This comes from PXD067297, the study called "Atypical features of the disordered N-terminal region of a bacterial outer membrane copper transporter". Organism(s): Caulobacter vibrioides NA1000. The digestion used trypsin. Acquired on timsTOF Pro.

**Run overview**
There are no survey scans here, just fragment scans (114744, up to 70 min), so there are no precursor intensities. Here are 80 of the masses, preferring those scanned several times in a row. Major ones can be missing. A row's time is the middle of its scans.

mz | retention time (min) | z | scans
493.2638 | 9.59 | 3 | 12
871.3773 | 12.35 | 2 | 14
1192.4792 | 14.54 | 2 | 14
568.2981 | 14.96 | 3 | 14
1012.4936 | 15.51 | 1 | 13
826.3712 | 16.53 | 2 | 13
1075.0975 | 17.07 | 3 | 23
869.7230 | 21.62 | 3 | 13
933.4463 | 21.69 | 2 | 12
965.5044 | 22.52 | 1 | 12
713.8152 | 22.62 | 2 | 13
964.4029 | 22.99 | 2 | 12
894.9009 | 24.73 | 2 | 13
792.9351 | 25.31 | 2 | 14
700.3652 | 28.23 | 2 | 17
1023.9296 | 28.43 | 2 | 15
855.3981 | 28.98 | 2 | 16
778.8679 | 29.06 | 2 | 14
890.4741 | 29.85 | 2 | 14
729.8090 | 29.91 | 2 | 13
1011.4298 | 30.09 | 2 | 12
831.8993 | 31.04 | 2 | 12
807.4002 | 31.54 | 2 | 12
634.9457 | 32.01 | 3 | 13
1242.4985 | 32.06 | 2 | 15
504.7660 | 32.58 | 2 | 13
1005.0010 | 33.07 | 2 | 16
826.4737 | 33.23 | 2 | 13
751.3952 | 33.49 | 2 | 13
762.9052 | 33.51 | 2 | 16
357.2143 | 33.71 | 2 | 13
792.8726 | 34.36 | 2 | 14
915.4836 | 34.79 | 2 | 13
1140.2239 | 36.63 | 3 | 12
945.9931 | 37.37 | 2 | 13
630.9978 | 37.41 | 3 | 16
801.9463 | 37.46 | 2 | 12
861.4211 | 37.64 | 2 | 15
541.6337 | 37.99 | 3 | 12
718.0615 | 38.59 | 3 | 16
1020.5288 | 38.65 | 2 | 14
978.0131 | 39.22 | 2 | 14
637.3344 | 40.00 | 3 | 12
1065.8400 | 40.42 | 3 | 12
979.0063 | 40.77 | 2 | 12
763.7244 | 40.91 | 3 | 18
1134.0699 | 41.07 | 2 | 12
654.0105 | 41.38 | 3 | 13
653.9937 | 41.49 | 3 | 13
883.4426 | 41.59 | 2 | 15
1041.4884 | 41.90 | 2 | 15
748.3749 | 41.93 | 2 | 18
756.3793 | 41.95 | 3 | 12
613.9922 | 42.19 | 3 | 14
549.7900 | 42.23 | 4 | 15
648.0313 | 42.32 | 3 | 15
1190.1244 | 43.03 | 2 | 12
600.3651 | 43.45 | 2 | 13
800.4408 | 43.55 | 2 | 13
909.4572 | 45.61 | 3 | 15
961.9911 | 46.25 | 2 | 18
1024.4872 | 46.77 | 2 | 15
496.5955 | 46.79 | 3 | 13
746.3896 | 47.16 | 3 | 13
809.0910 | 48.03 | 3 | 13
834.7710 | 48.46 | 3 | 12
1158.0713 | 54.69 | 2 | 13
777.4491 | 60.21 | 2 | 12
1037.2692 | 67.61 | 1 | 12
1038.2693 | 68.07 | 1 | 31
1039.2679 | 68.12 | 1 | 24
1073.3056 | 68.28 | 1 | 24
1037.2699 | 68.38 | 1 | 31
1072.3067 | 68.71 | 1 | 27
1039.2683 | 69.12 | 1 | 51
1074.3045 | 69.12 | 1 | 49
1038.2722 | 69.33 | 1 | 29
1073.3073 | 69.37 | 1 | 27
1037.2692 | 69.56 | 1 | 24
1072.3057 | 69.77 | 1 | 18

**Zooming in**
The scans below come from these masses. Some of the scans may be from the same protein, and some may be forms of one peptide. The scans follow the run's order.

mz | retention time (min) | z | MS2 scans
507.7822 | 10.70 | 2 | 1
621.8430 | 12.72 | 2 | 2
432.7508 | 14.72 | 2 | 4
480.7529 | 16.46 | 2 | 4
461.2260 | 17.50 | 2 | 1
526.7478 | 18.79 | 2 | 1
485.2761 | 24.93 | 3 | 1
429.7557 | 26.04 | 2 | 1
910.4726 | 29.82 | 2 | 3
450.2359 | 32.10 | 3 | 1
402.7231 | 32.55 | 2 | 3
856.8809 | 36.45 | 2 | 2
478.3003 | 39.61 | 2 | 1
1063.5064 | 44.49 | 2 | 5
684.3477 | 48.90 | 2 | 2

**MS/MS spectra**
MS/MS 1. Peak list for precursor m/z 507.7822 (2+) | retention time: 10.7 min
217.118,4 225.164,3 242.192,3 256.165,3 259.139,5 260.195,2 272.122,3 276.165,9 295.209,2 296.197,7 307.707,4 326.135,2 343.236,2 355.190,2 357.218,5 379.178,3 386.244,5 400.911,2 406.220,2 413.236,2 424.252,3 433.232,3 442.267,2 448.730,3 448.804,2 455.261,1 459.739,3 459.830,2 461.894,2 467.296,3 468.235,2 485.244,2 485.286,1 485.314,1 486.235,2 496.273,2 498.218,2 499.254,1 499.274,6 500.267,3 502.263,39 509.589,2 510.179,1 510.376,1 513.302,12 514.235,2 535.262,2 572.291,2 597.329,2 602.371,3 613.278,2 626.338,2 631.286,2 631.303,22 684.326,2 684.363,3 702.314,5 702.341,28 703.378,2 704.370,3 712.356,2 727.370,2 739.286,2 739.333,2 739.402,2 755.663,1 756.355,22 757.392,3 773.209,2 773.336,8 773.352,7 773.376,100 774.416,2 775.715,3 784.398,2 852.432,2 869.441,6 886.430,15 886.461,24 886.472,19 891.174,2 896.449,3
First choice: KLAAEPETR
Confidence: 99%
Source protein: N5-carboxyaminoimidazole ribonucleotide synthase (purK, A0A0H3CBG8)
Annotation:
773.38 → y7
502.26 → y4
702.34 → y6
886.46 → y8
631.30 → y5
756.36 → y7-NH3
513.30 → b5
276.17 → y2
296.20 → b3-NH3
869.44 → y8-NH3
259.14 → y2-NH3
256.17 → int. LAA
272.12 → int. AAE
295.21 → b3-H2O
684.33 → y6-H2O
739.40 → b7
496.27 → b5-NH3

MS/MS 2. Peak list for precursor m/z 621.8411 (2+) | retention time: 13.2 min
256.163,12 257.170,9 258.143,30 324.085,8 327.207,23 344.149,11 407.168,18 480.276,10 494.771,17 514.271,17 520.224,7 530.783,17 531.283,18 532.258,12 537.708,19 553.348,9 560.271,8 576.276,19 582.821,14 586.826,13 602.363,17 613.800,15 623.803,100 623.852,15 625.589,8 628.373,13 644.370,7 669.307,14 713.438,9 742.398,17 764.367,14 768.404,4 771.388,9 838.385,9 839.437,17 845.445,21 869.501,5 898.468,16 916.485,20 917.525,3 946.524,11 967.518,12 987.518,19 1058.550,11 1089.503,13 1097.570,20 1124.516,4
First choice: ALAAAQDRVAEK
Confidence: 99%
Source protein: N5-carboxyaminoimidazole ribonucleotide synthase (purK, A0A0H3CBG8)
Annotation:
258.14 → y2-H2O
327.21 → b4
845.45 → y7
916.49 → y8
987.52 → y9
602.36 → y5
898.47 → y8-H2O
256.16 → b3
967.52 → b10
1058.55 → y10

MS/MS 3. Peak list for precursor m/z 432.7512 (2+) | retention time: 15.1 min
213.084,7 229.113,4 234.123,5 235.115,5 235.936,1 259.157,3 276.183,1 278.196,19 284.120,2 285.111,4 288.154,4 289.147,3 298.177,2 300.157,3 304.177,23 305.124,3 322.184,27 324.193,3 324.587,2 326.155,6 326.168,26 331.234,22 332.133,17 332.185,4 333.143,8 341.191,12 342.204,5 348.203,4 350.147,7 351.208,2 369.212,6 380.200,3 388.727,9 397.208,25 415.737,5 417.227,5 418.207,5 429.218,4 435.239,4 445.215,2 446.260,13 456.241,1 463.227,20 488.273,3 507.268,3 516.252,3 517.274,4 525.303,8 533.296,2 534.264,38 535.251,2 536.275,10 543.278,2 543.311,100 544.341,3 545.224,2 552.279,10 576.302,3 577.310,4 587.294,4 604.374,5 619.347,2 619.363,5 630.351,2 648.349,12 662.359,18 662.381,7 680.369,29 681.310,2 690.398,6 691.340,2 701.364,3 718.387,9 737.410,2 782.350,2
First choice: ALHPDLAK
Confidence: 98%
Source protein: Lumazine-binding domain protein (CCNA_00889, A0A0H3C5U5)
Annotation:
543.31 → y5
534.26 → b5
680.37 → y6
322.18 → b3
326.17 → int. PDL
397.21 → int. PDLA
304.18 → b3-H2O
331.23 → y3
463.23 → int. LHPD
662.36 → y6-H2O
446.26 → y4
718.39 → b7
525.30 → y5-H2O
213.08 → int. PD
350.15 → int. HPD
348.20 → int. LHP
516.25 → b5-H2O

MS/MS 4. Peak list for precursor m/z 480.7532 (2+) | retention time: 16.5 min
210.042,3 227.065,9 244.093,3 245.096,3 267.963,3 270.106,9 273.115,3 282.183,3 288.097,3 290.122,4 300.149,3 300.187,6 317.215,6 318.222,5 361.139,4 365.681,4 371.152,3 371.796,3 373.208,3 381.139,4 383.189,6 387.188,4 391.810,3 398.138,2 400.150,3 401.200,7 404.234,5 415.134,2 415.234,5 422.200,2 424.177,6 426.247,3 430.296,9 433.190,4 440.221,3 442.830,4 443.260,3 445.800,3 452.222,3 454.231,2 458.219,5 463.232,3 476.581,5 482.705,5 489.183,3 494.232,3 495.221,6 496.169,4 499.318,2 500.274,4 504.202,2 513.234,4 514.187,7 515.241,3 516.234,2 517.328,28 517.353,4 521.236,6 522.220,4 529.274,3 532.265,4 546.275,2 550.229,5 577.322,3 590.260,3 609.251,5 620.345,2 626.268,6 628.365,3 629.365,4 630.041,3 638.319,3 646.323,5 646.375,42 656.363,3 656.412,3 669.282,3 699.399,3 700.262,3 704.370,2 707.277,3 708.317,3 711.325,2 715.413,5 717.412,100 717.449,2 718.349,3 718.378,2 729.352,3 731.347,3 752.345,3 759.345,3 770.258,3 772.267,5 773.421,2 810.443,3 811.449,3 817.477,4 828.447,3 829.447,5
First choice: DQAESIVAK
Confidence: 99%
Source protein: N5-carboxyaminoimidazole ribonucleotide synthase (purK, A0A0H3CBG8)
Annotation:
717.41 → y7
646.38 → y6
517.33 → y5
227.07 → b2-NH3
430.30 → y4
401.20 → int. AESI
514.19 → b5-NH3
626.27 → b6-H2O
300.19 → y3-NH3
317.22 → y3
244.09 → b2
828.45 → y8-NH3
699.40 → y7-H2O
628.37 → y6-H2O
499.32 → y5-H2O

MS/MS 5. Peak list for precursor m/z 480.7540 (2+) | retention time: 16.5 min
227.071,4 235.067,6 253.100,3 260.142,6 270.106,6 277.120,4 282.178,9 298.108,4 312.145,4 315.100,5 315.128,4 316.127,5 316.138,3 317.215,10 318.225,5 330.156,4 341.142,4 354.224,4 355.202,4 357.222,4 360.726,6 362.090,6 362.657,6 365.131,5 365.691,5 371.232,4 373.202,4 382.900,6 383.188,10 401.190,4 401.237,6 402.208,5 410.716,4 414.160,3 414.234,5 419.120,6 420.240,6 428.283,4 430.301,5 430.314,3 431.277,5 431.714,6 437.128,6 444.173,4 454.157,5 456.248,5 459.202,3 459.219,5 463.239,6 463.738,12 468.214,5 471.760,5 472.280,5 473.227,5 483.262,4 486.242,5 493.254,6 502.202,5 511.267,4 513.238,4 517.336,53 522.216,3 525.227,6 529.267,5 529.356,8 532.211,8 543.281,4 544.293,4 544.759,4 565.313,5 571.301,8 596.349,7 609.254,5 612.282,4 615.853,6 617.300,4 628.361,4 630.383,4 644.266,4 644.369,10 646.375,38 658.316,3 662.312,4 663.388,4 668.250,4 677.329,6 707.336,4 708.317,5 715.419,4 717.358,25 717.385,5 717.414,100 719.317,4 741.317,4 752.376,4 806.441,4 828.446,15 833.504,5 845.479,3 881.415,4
The same precursor as scan 4 and at about the same time. The peaks in common include scan 4's y3, y4, y5, y6 and y7.
First choice: DQAESIVAK
Confidence: 99%
Source protein: N5-carboxyaminoimidazole ribonucleotide synthase (purK, A0A0H3CBG8)
Annotation:
717.41 → y7
517.34 → y5
646.38 → y6
828.45 → y8-NH3
317.22 → y3
430.30 → y4
414.23 → y8-H2O++
298.11 → b3-NH3
315.13 → b3
444.17 → b4
628.36 → y6-H2O
845.48 → y8

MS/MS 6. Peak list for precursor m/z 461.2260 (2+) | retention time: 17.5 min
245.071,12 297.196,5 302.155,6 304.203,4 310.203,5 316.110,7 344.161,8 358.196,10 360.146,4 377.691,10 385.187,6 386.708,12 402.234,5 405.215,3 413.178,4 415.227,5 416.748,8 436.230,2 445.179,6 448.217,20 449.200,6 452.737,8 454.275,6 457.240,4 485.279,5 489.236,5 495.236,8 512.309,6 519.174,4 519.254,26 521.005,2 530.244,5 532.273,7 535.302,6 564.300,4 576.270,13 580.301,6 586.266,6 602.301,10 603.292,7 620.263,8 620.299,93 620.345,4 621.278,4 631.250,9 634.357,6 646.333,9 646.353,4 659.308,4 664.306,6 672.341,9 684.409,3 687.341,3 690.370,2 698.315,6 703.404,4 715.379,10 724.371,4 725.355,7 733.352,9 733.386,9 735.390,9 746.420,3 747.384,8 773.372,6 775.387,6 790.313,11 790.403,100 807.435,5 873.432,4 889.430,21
First choice: MGLTASADR
Confidence: 99%
Source protein: Enoyl-CoA hydratase/isomerase (CCNA_03180, A0A0H3CBM9)
Annotation:
790.40 → y8
620.30 → y6
519.25 → y5
448.22 → y4
358.20 → y7-H2O++
715.38 → y7-H2O
733.39 → y7
344.16 → y3-NH3
385.19 → b4-H2O
302.16 → b3
773.37 → y8-NH3

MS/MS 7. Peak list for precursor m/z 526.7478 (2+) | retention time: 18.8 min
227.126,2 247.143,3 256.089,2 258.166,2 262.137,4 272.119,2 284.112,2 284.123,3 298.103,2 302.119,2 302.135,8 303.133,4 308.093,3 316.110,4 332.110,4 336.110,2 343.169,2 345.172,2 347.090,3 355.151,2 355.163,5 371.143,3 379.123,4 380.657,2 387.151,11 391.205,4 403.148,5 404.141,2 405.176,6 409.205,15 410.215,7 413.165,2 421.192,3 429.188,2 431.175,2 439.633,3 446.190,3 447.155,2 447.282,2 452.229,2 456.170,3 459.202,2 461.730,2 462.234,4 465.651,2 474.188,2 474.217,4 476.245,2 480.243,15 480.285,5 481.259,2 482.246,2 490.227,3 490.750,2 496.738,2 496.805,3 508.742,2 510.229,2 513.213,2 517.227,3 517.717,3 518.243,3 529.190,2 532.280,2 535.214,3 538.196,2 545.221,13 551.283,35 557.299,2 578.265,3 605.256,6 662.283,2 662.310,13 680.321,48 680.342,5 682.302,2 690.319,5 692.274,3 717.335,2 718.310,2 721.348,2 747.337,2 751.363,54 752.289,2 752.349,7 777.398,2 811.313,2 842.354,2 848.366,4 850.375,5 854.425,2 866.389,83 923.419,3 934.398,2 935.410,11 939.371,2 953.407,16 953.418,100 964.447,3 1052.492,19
First choice: VSDAEAAFDK
Confidence: 99%
Source protein: N5-carboxyaminoimidazole ribonucleotide synthase (purK, A0A0H3CBG8)
Annotation:
953.42 → y9
866.39 → y8
751.36 → y7
680.32 → y6
551.28 → y5
1052.49 → p
480.24 → y4
409.21 → y3
662.31 → y6-H2O
387.15 → int. DAEA
935.41 → y9-H2O
302.14 → b3
405.18 → int. AAFD
403.15 → int. SDAE
355.16 → b4-H2O
262.14 → y2
316.11 → int. DAE
391.21 → y3-H2O
462.23 → y4-H2O
848.37 → y8-H2O
518.24 → p-NH3++
284.12 → b3-H2O
298.10 → int. DAE-H2O

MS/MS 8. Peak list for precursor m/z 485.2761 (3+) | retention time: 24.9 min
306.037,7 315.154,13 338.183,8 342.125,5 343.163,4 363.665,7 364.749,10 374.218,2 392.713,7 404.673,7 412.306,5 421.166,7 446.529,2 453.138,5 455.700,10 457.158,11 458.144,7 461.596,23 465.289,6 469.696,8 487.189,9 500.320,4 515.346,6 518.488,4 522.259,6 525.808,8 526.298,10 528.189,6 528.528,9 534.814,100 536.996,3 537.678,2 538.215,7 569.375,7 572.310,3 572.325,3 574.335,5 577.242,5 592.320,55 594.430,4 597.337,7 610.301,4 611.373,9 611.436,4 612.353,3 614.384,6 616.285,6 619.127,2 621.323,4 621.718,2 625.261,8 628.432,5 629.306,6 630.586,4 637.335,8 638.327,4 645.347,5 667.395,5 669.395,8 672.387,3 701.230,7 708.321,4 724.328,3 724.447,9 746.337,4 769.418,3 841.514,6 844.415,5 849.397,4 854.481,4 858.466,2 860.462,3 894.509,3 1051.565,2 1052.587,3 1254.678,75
First choice: AKADPDEVLALRR
Confidence: 90%
Source protein: Lumazine-binding domain protein (CCNA_00889, A0A0H3C5U5)
Annotation:
534.81 → y9++
1254.68 → y11
592.32 → y10++
461.60 → y12+++
457.16 → int. DPDE
526.30 → y9-NH3++
525.81 → y9-H2O++
515.35 → y4
628.43 → y5

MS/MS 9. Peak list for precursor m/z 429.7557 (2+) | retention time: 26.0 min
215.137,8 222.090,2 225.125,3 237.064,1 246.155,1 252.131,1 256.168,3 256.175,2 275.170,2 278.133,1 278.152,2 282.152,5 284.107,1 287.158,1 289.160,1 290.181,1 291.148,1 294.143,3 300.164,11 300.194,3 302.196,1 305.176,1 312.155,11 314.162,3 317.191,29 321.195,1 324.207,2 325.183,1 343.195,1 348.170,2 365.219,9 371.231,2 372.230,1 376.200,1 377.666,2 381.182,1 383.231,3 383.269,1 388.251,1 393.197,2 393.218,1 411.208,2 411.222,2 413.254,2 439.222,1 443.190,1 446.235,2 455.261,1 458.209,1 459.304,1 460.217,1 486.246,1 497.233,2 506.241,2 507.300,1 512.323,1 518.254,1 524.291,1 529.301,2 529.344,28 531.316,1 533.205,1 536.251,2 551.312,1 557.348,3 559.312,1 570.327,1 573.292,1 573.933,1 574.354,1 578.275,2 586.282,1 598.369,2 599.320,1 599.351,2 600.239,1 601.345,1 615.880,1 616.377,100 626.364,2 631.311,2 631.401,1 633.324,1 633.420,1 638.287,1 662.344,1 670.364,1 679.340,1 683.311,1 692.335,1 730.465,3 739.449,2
First choice: ELSVIAAR
Confidence: 95%
Source protein: N5-carboxyaminoimidazole ribonucleotide synthase (purK, A0A0H3CBG8)
Annotation:
616.38 → y6
317.19 → y3
529.34 → y5
300.16 → y3-NH3
312.16 → b3-H2O
215.14 → a2
225.13 → b2-H2O
300.19 → int. LSV
256.17 → int. IAA
413.25 → y4-NH3
411.22 → b4-H2O
598.37 → y6-H2O
599.35 → y6-NH3
371.23 → int. SVIA
512.32 → y5-NH3
246.16 → y2

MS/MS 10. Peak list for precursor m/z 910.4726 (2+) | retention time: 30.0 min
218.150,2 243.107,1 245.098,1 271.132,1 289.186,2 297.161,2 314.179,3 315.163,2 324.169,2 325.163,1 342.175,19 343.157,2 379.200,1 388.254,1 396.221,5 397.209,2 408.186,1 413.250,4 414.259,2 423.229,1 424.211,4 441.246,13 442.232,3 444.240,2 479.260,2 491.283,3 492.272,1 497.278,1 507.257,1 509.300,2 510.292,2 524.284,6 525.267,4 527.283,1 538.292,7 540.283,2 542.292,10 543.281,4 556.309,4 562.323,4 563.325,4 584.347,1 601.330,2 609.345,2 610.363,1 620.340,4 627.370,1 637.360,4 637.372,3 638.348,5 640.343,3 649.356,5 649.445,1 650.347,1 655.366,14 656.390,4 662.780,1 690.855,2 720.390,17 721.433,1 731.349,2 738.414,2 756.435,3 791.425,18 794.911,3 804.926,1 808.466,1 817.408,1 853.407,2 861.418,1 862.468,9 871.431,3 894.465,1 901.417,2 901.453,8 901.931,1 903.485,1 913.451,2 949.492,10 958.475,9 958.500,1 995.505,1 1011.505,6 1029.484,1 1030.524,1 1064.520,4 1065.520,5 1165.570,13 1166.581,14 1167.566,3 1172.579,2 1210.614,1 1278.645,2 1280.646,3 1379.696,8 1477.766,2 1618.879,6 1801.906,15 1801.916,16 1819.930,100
First choice: no peptide assigned

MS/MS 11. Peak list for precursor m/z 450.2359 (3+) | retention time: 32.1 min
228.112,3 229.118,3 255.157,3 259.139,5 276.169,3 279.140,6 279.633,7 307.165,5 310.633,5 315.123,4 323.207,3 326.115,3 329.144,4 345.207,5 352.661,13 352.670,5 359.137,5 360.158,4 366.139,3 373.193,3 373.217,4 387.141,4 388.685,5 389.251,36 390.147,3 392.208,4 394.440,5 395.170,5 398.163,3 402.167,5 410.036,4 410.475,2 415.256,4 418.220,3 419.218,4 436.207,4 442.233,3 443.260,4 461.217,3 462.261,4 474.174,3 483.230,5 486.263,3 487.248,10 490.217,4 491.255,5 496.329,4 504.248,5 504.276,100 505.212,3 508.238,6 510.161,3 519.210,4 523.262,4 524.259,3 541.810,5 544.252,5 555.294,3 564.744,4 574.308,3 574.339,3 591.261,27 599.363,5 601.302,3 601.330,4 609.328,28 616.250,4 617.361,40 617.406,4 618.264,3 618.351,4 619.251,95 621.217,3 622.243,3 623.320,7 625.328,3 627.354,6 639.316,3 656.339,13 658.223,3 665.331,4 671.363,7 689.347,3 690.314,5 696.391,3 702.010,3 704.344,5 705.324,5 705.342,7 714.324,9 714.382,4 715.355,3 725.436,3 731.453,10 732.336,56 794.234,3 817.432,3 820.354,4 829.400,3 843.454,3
First choice: MSRDELIDLTR
Confidence: 99%
Source protein: Lumazine-binding domain protein (CCNA_00889, A0A0H3C5U5)
Annotation:
504.28 → y4
619.25 → b5
732.34 → b6
617.36 → y5
389.25 → y3
609.33 → y10++
487.25 → y4-NH3
714.32 → b6-H2O
259.14 → y2-NH3
704.34 → a6
229.12 → int. ID
486.26 → y4-H2O
276.17 → y2

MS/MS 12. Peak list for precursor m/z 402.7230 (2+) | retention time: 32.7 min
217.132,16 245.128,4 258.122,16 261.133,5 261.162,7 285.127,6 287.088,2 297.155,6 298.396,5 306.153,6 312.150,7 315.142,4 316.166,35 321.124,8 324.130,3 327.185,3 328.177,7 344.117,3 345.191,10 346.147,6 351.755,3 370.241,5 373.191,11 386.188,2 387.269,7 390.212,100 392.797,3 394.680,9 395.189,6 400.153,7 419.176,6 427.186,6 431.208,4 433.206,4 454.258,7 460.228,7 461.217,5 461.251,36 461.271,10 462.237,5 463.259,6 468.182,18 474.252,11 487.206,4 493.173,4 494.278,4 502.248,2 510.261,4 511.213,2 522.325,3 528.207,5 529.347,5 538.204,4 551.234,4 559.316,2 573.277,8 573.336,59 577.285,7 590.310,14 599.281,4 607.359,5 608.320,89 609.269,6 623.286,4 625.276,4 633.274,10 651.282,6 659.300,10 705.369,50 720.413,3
First choice: no confident match

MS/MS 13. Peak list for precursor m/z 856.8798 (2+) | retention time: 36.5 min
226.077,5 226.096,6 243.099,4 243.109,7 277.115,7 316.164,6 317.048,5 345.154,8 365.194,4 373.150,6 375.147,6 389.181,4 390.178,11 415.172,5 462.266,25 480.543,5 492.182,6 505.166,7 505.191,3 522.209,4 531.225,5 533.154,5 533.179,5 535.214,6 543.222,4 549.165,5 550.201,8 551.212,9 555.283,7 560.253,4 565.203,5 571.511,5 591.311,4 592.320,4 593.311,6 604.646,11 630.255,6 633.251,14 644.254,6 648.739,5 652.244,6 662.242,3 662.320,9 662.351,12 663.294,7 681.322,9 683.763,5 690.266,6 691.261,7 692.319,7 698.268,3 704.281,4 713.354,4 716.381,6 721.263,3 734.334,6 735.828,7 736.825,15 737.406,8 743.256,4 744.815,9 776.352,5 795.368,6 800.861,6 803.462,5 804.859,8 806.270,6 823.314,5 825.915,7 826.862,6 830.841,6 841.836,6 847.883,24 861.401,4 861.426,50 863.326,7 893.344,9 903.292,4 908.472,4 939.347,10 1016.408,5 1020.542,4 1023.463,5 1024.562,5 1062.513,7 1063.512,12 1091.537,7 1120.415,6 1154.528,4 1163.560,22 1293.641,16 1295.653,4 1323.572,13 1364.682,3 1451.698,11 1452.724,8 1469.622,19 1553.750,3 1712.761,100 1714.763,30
First choice: NGAFC(cam)TGDDLAESLSR
Confidence: 99%
Source protein: Enoyl-CoA hydratase/isomerase (CCNA_03180, A0A0H3CBM9)
Annotation:
1712.76 → p
462.27 → y4
847.88 → p-H2O++
1163.56 → y11
633.25 → b6-H2O
1323.57 → y12
662.35 → y6
390.18 → b4
550.20 → b5
1062.51 → y10
735.83 → y13++
243.11 → b3
691.26 → b7-NH3
373.15 → b4-NH3
806.27 → b8-NH3
690.27 → b7-H2O
823.31 → b8
533.18 → b5-NH3
591.31 → y5

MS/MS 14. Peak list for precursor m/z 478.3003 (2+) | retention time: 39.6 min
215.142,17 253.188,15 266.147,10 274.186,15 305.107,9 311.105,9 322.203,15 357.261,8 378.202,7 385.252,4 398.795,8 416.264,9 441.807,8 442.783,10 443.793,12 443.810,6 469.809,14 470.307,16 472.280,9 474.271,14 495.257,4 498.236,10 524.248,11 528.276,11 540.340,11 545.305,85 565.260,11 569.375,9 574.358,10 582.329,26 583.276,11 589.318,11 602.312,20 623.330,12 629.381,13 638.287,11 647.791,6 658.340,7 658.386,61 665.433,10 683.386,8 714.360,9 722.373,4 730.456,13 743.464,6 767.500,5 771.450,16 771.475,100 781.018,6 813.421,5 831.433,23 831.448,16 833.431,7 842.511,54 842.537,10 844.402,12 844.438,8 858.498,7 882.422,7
First choice: IALLEAVAR
Confidence: 99%
Source protein: Molybdenum-pterin binding protein mopB (mopB, A0A0H3C3B5)
Annotation:
771.48 → y7
545.31 → y5
658.39 → y6
842.51 → y8
528.28 → y5-NH3
540.34 → b5
416.26 → y4

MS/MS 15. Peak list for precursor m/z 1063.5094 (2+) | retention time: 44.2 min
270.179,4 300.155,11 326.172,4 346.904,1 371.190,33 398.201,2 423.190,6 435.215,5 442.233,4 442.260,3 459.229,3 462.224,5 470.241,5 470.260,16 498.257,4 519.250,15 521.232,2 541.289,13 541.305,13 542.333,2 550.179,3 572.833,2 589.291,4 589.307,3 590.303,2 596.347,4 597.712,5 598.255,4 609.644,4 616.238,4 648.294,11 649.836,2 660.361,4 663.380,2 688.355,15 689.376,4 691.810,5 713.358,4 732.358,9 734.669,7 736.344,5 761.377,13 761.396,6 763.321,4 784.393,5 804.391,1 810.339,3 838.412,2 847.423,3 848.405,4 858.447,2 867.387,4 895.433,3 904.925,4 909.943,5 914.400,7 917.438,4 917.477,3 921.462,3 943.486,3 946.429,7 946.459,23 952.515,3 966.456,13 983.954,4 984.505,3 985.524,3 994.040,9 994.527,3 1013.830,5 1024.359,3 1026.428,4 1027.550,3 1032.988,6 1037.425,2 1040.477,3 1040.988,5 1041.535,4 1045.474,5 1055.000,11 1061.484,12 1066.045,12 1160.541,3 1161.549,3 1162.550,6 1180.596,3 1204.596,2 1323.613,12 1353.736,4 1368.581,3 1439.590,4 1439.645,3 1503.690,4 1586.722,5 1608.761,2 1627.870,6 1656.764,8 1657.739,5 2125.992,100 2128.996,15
First choice: AVEAVAFDYVDGQLEGDTAR
Confidence: 99%
Source protein: Lumazine-binding domain protein (CCNA_00889, A0A0H3C5U5)
Annotation:
2125.99 → p
371.19 → b4
946.46 → y9
470.26 → b5
519.25 → y5
761.38 → y7
966.46 → b9
1323.61 → y12
1061.48 → y10
1055.00 → p-NH3++
300.16 → b3
648.29 → y6
1656.76 → y15
1162.55 → b11-H2O
462.22 → y4
904.93 → y17-H2O++
1161.55 → y11 isotope
1160.54 → y11

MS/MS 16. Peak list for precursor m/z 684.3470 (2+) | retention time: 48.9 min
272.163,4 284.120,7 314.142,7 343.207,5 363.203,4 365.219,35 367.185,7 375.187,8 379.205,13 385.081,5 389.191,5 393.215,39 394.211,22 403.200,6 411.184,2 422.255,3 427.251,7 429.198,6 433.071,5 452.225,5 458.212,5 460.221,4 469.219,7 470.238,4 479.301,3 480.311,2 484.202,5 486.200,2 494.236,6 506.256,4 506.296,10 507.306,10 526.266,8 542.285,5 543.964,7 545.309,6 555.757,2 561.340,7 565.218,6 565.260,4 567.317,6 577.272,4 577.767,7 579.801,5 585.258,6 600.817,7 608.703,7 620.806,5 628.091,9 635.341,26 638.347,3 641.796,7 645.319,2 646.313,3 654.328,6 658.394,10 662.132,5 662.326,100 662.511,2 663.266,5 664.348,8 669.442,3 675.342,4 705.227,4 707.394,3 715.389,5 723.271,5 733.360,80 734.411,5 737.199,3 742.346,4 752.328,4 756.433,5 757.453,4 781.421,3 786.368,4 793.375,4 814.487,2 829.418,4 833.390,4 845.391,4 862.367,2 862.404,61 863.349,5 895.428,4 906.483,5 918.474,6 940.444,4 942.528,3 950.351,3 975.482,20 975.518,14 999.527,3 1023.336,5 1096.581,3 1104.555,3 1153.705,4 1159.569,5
First choice: (pyro)-QPAILEAPADFGR
Confidence: 99%
Source protein: N5-carboxyaminoimidazole ribonucleotide synthase (purK, A0A0H3CBG8)
Annotation:
662.33 → y6
733.36 → y7
862.40 → y8
393.22 → b4
365.22 → a4
635.34 → b6
975.48 → y9
379.21 → y3
506.30 → b5
427.25 → int. AILE
367.19 → y7++
494.24 → y4
675.34 → p-H2O++

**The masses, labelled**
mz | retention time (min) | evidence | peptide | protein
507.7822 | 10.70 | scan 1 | KLAAEPETR | purK
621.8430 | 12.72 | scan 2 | ALAAAQDRVAEK | purK
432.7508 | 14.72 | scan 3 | ALHPDLAK | Lumazine-binding domain protein (A0A0H3C5U5)
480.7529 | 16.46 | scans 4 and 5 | DQAESIVAK | purK
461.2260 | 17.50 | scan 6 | MGLTASADR | Enoyl-CoA hydratase/isomerase (A0A0H3CBM9)
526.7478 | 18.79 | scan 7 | VSDAEAAFDK | purK
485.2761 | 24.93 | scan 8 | AKADPDEVLALRR | Lumazine-binding domain protein (A0A0H3C5U5)
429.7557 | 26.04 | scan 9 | ELSVIAAR | purK
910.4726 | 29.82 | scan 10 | unknown | -
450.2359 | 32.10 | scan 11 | MSRDELIDLTR | Lumazine-binding domain protein (A0A0H3C5U5)
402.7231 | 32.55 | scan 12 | unknown | -
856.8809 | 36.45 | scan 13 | NGAFC(cam)TGDDLAESLSR | Enoyl-CoA hydratase/isomerase (A0A0H3CBM9)
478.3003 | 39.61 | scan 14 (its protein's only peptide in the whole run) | IALLEAVAR | mopB (rests on one peptide)
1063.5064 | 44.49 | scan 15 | AVEAVAFDYVDGQLEGDTAR | Lumazine-binding domain protein (A0A0H3C5U5)
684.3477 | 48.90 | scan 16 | (pyro)-QPAILEAPADFGR | purK

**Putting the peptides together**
- Scans 1, 2, 4, 5, 7, 9 and 16: 6 peptides of N5-carboxyaminoimidazole ribonucleotide synthase (purK, A0A0H3CBG8). These scans cover residues 102-113, 166-175, 179-199, 235-243 and 327-335 of its 361 residues.
- Scans 3, 8, 11 and 15: 4 peptides of Lumazine-binding domain protein (CCNA_00889, A0A0H3C5U5). These scans cover residues 26-45, 49-56 and 61-84 of its 147 residues.
- Scans 6 and 13: 2 peptides of Enoyl-CoA hydratase/isomerase (CCNA_03180, A0A0H3CBM9). These scans cover residues 54-69 and 132-140 of its 243 residues.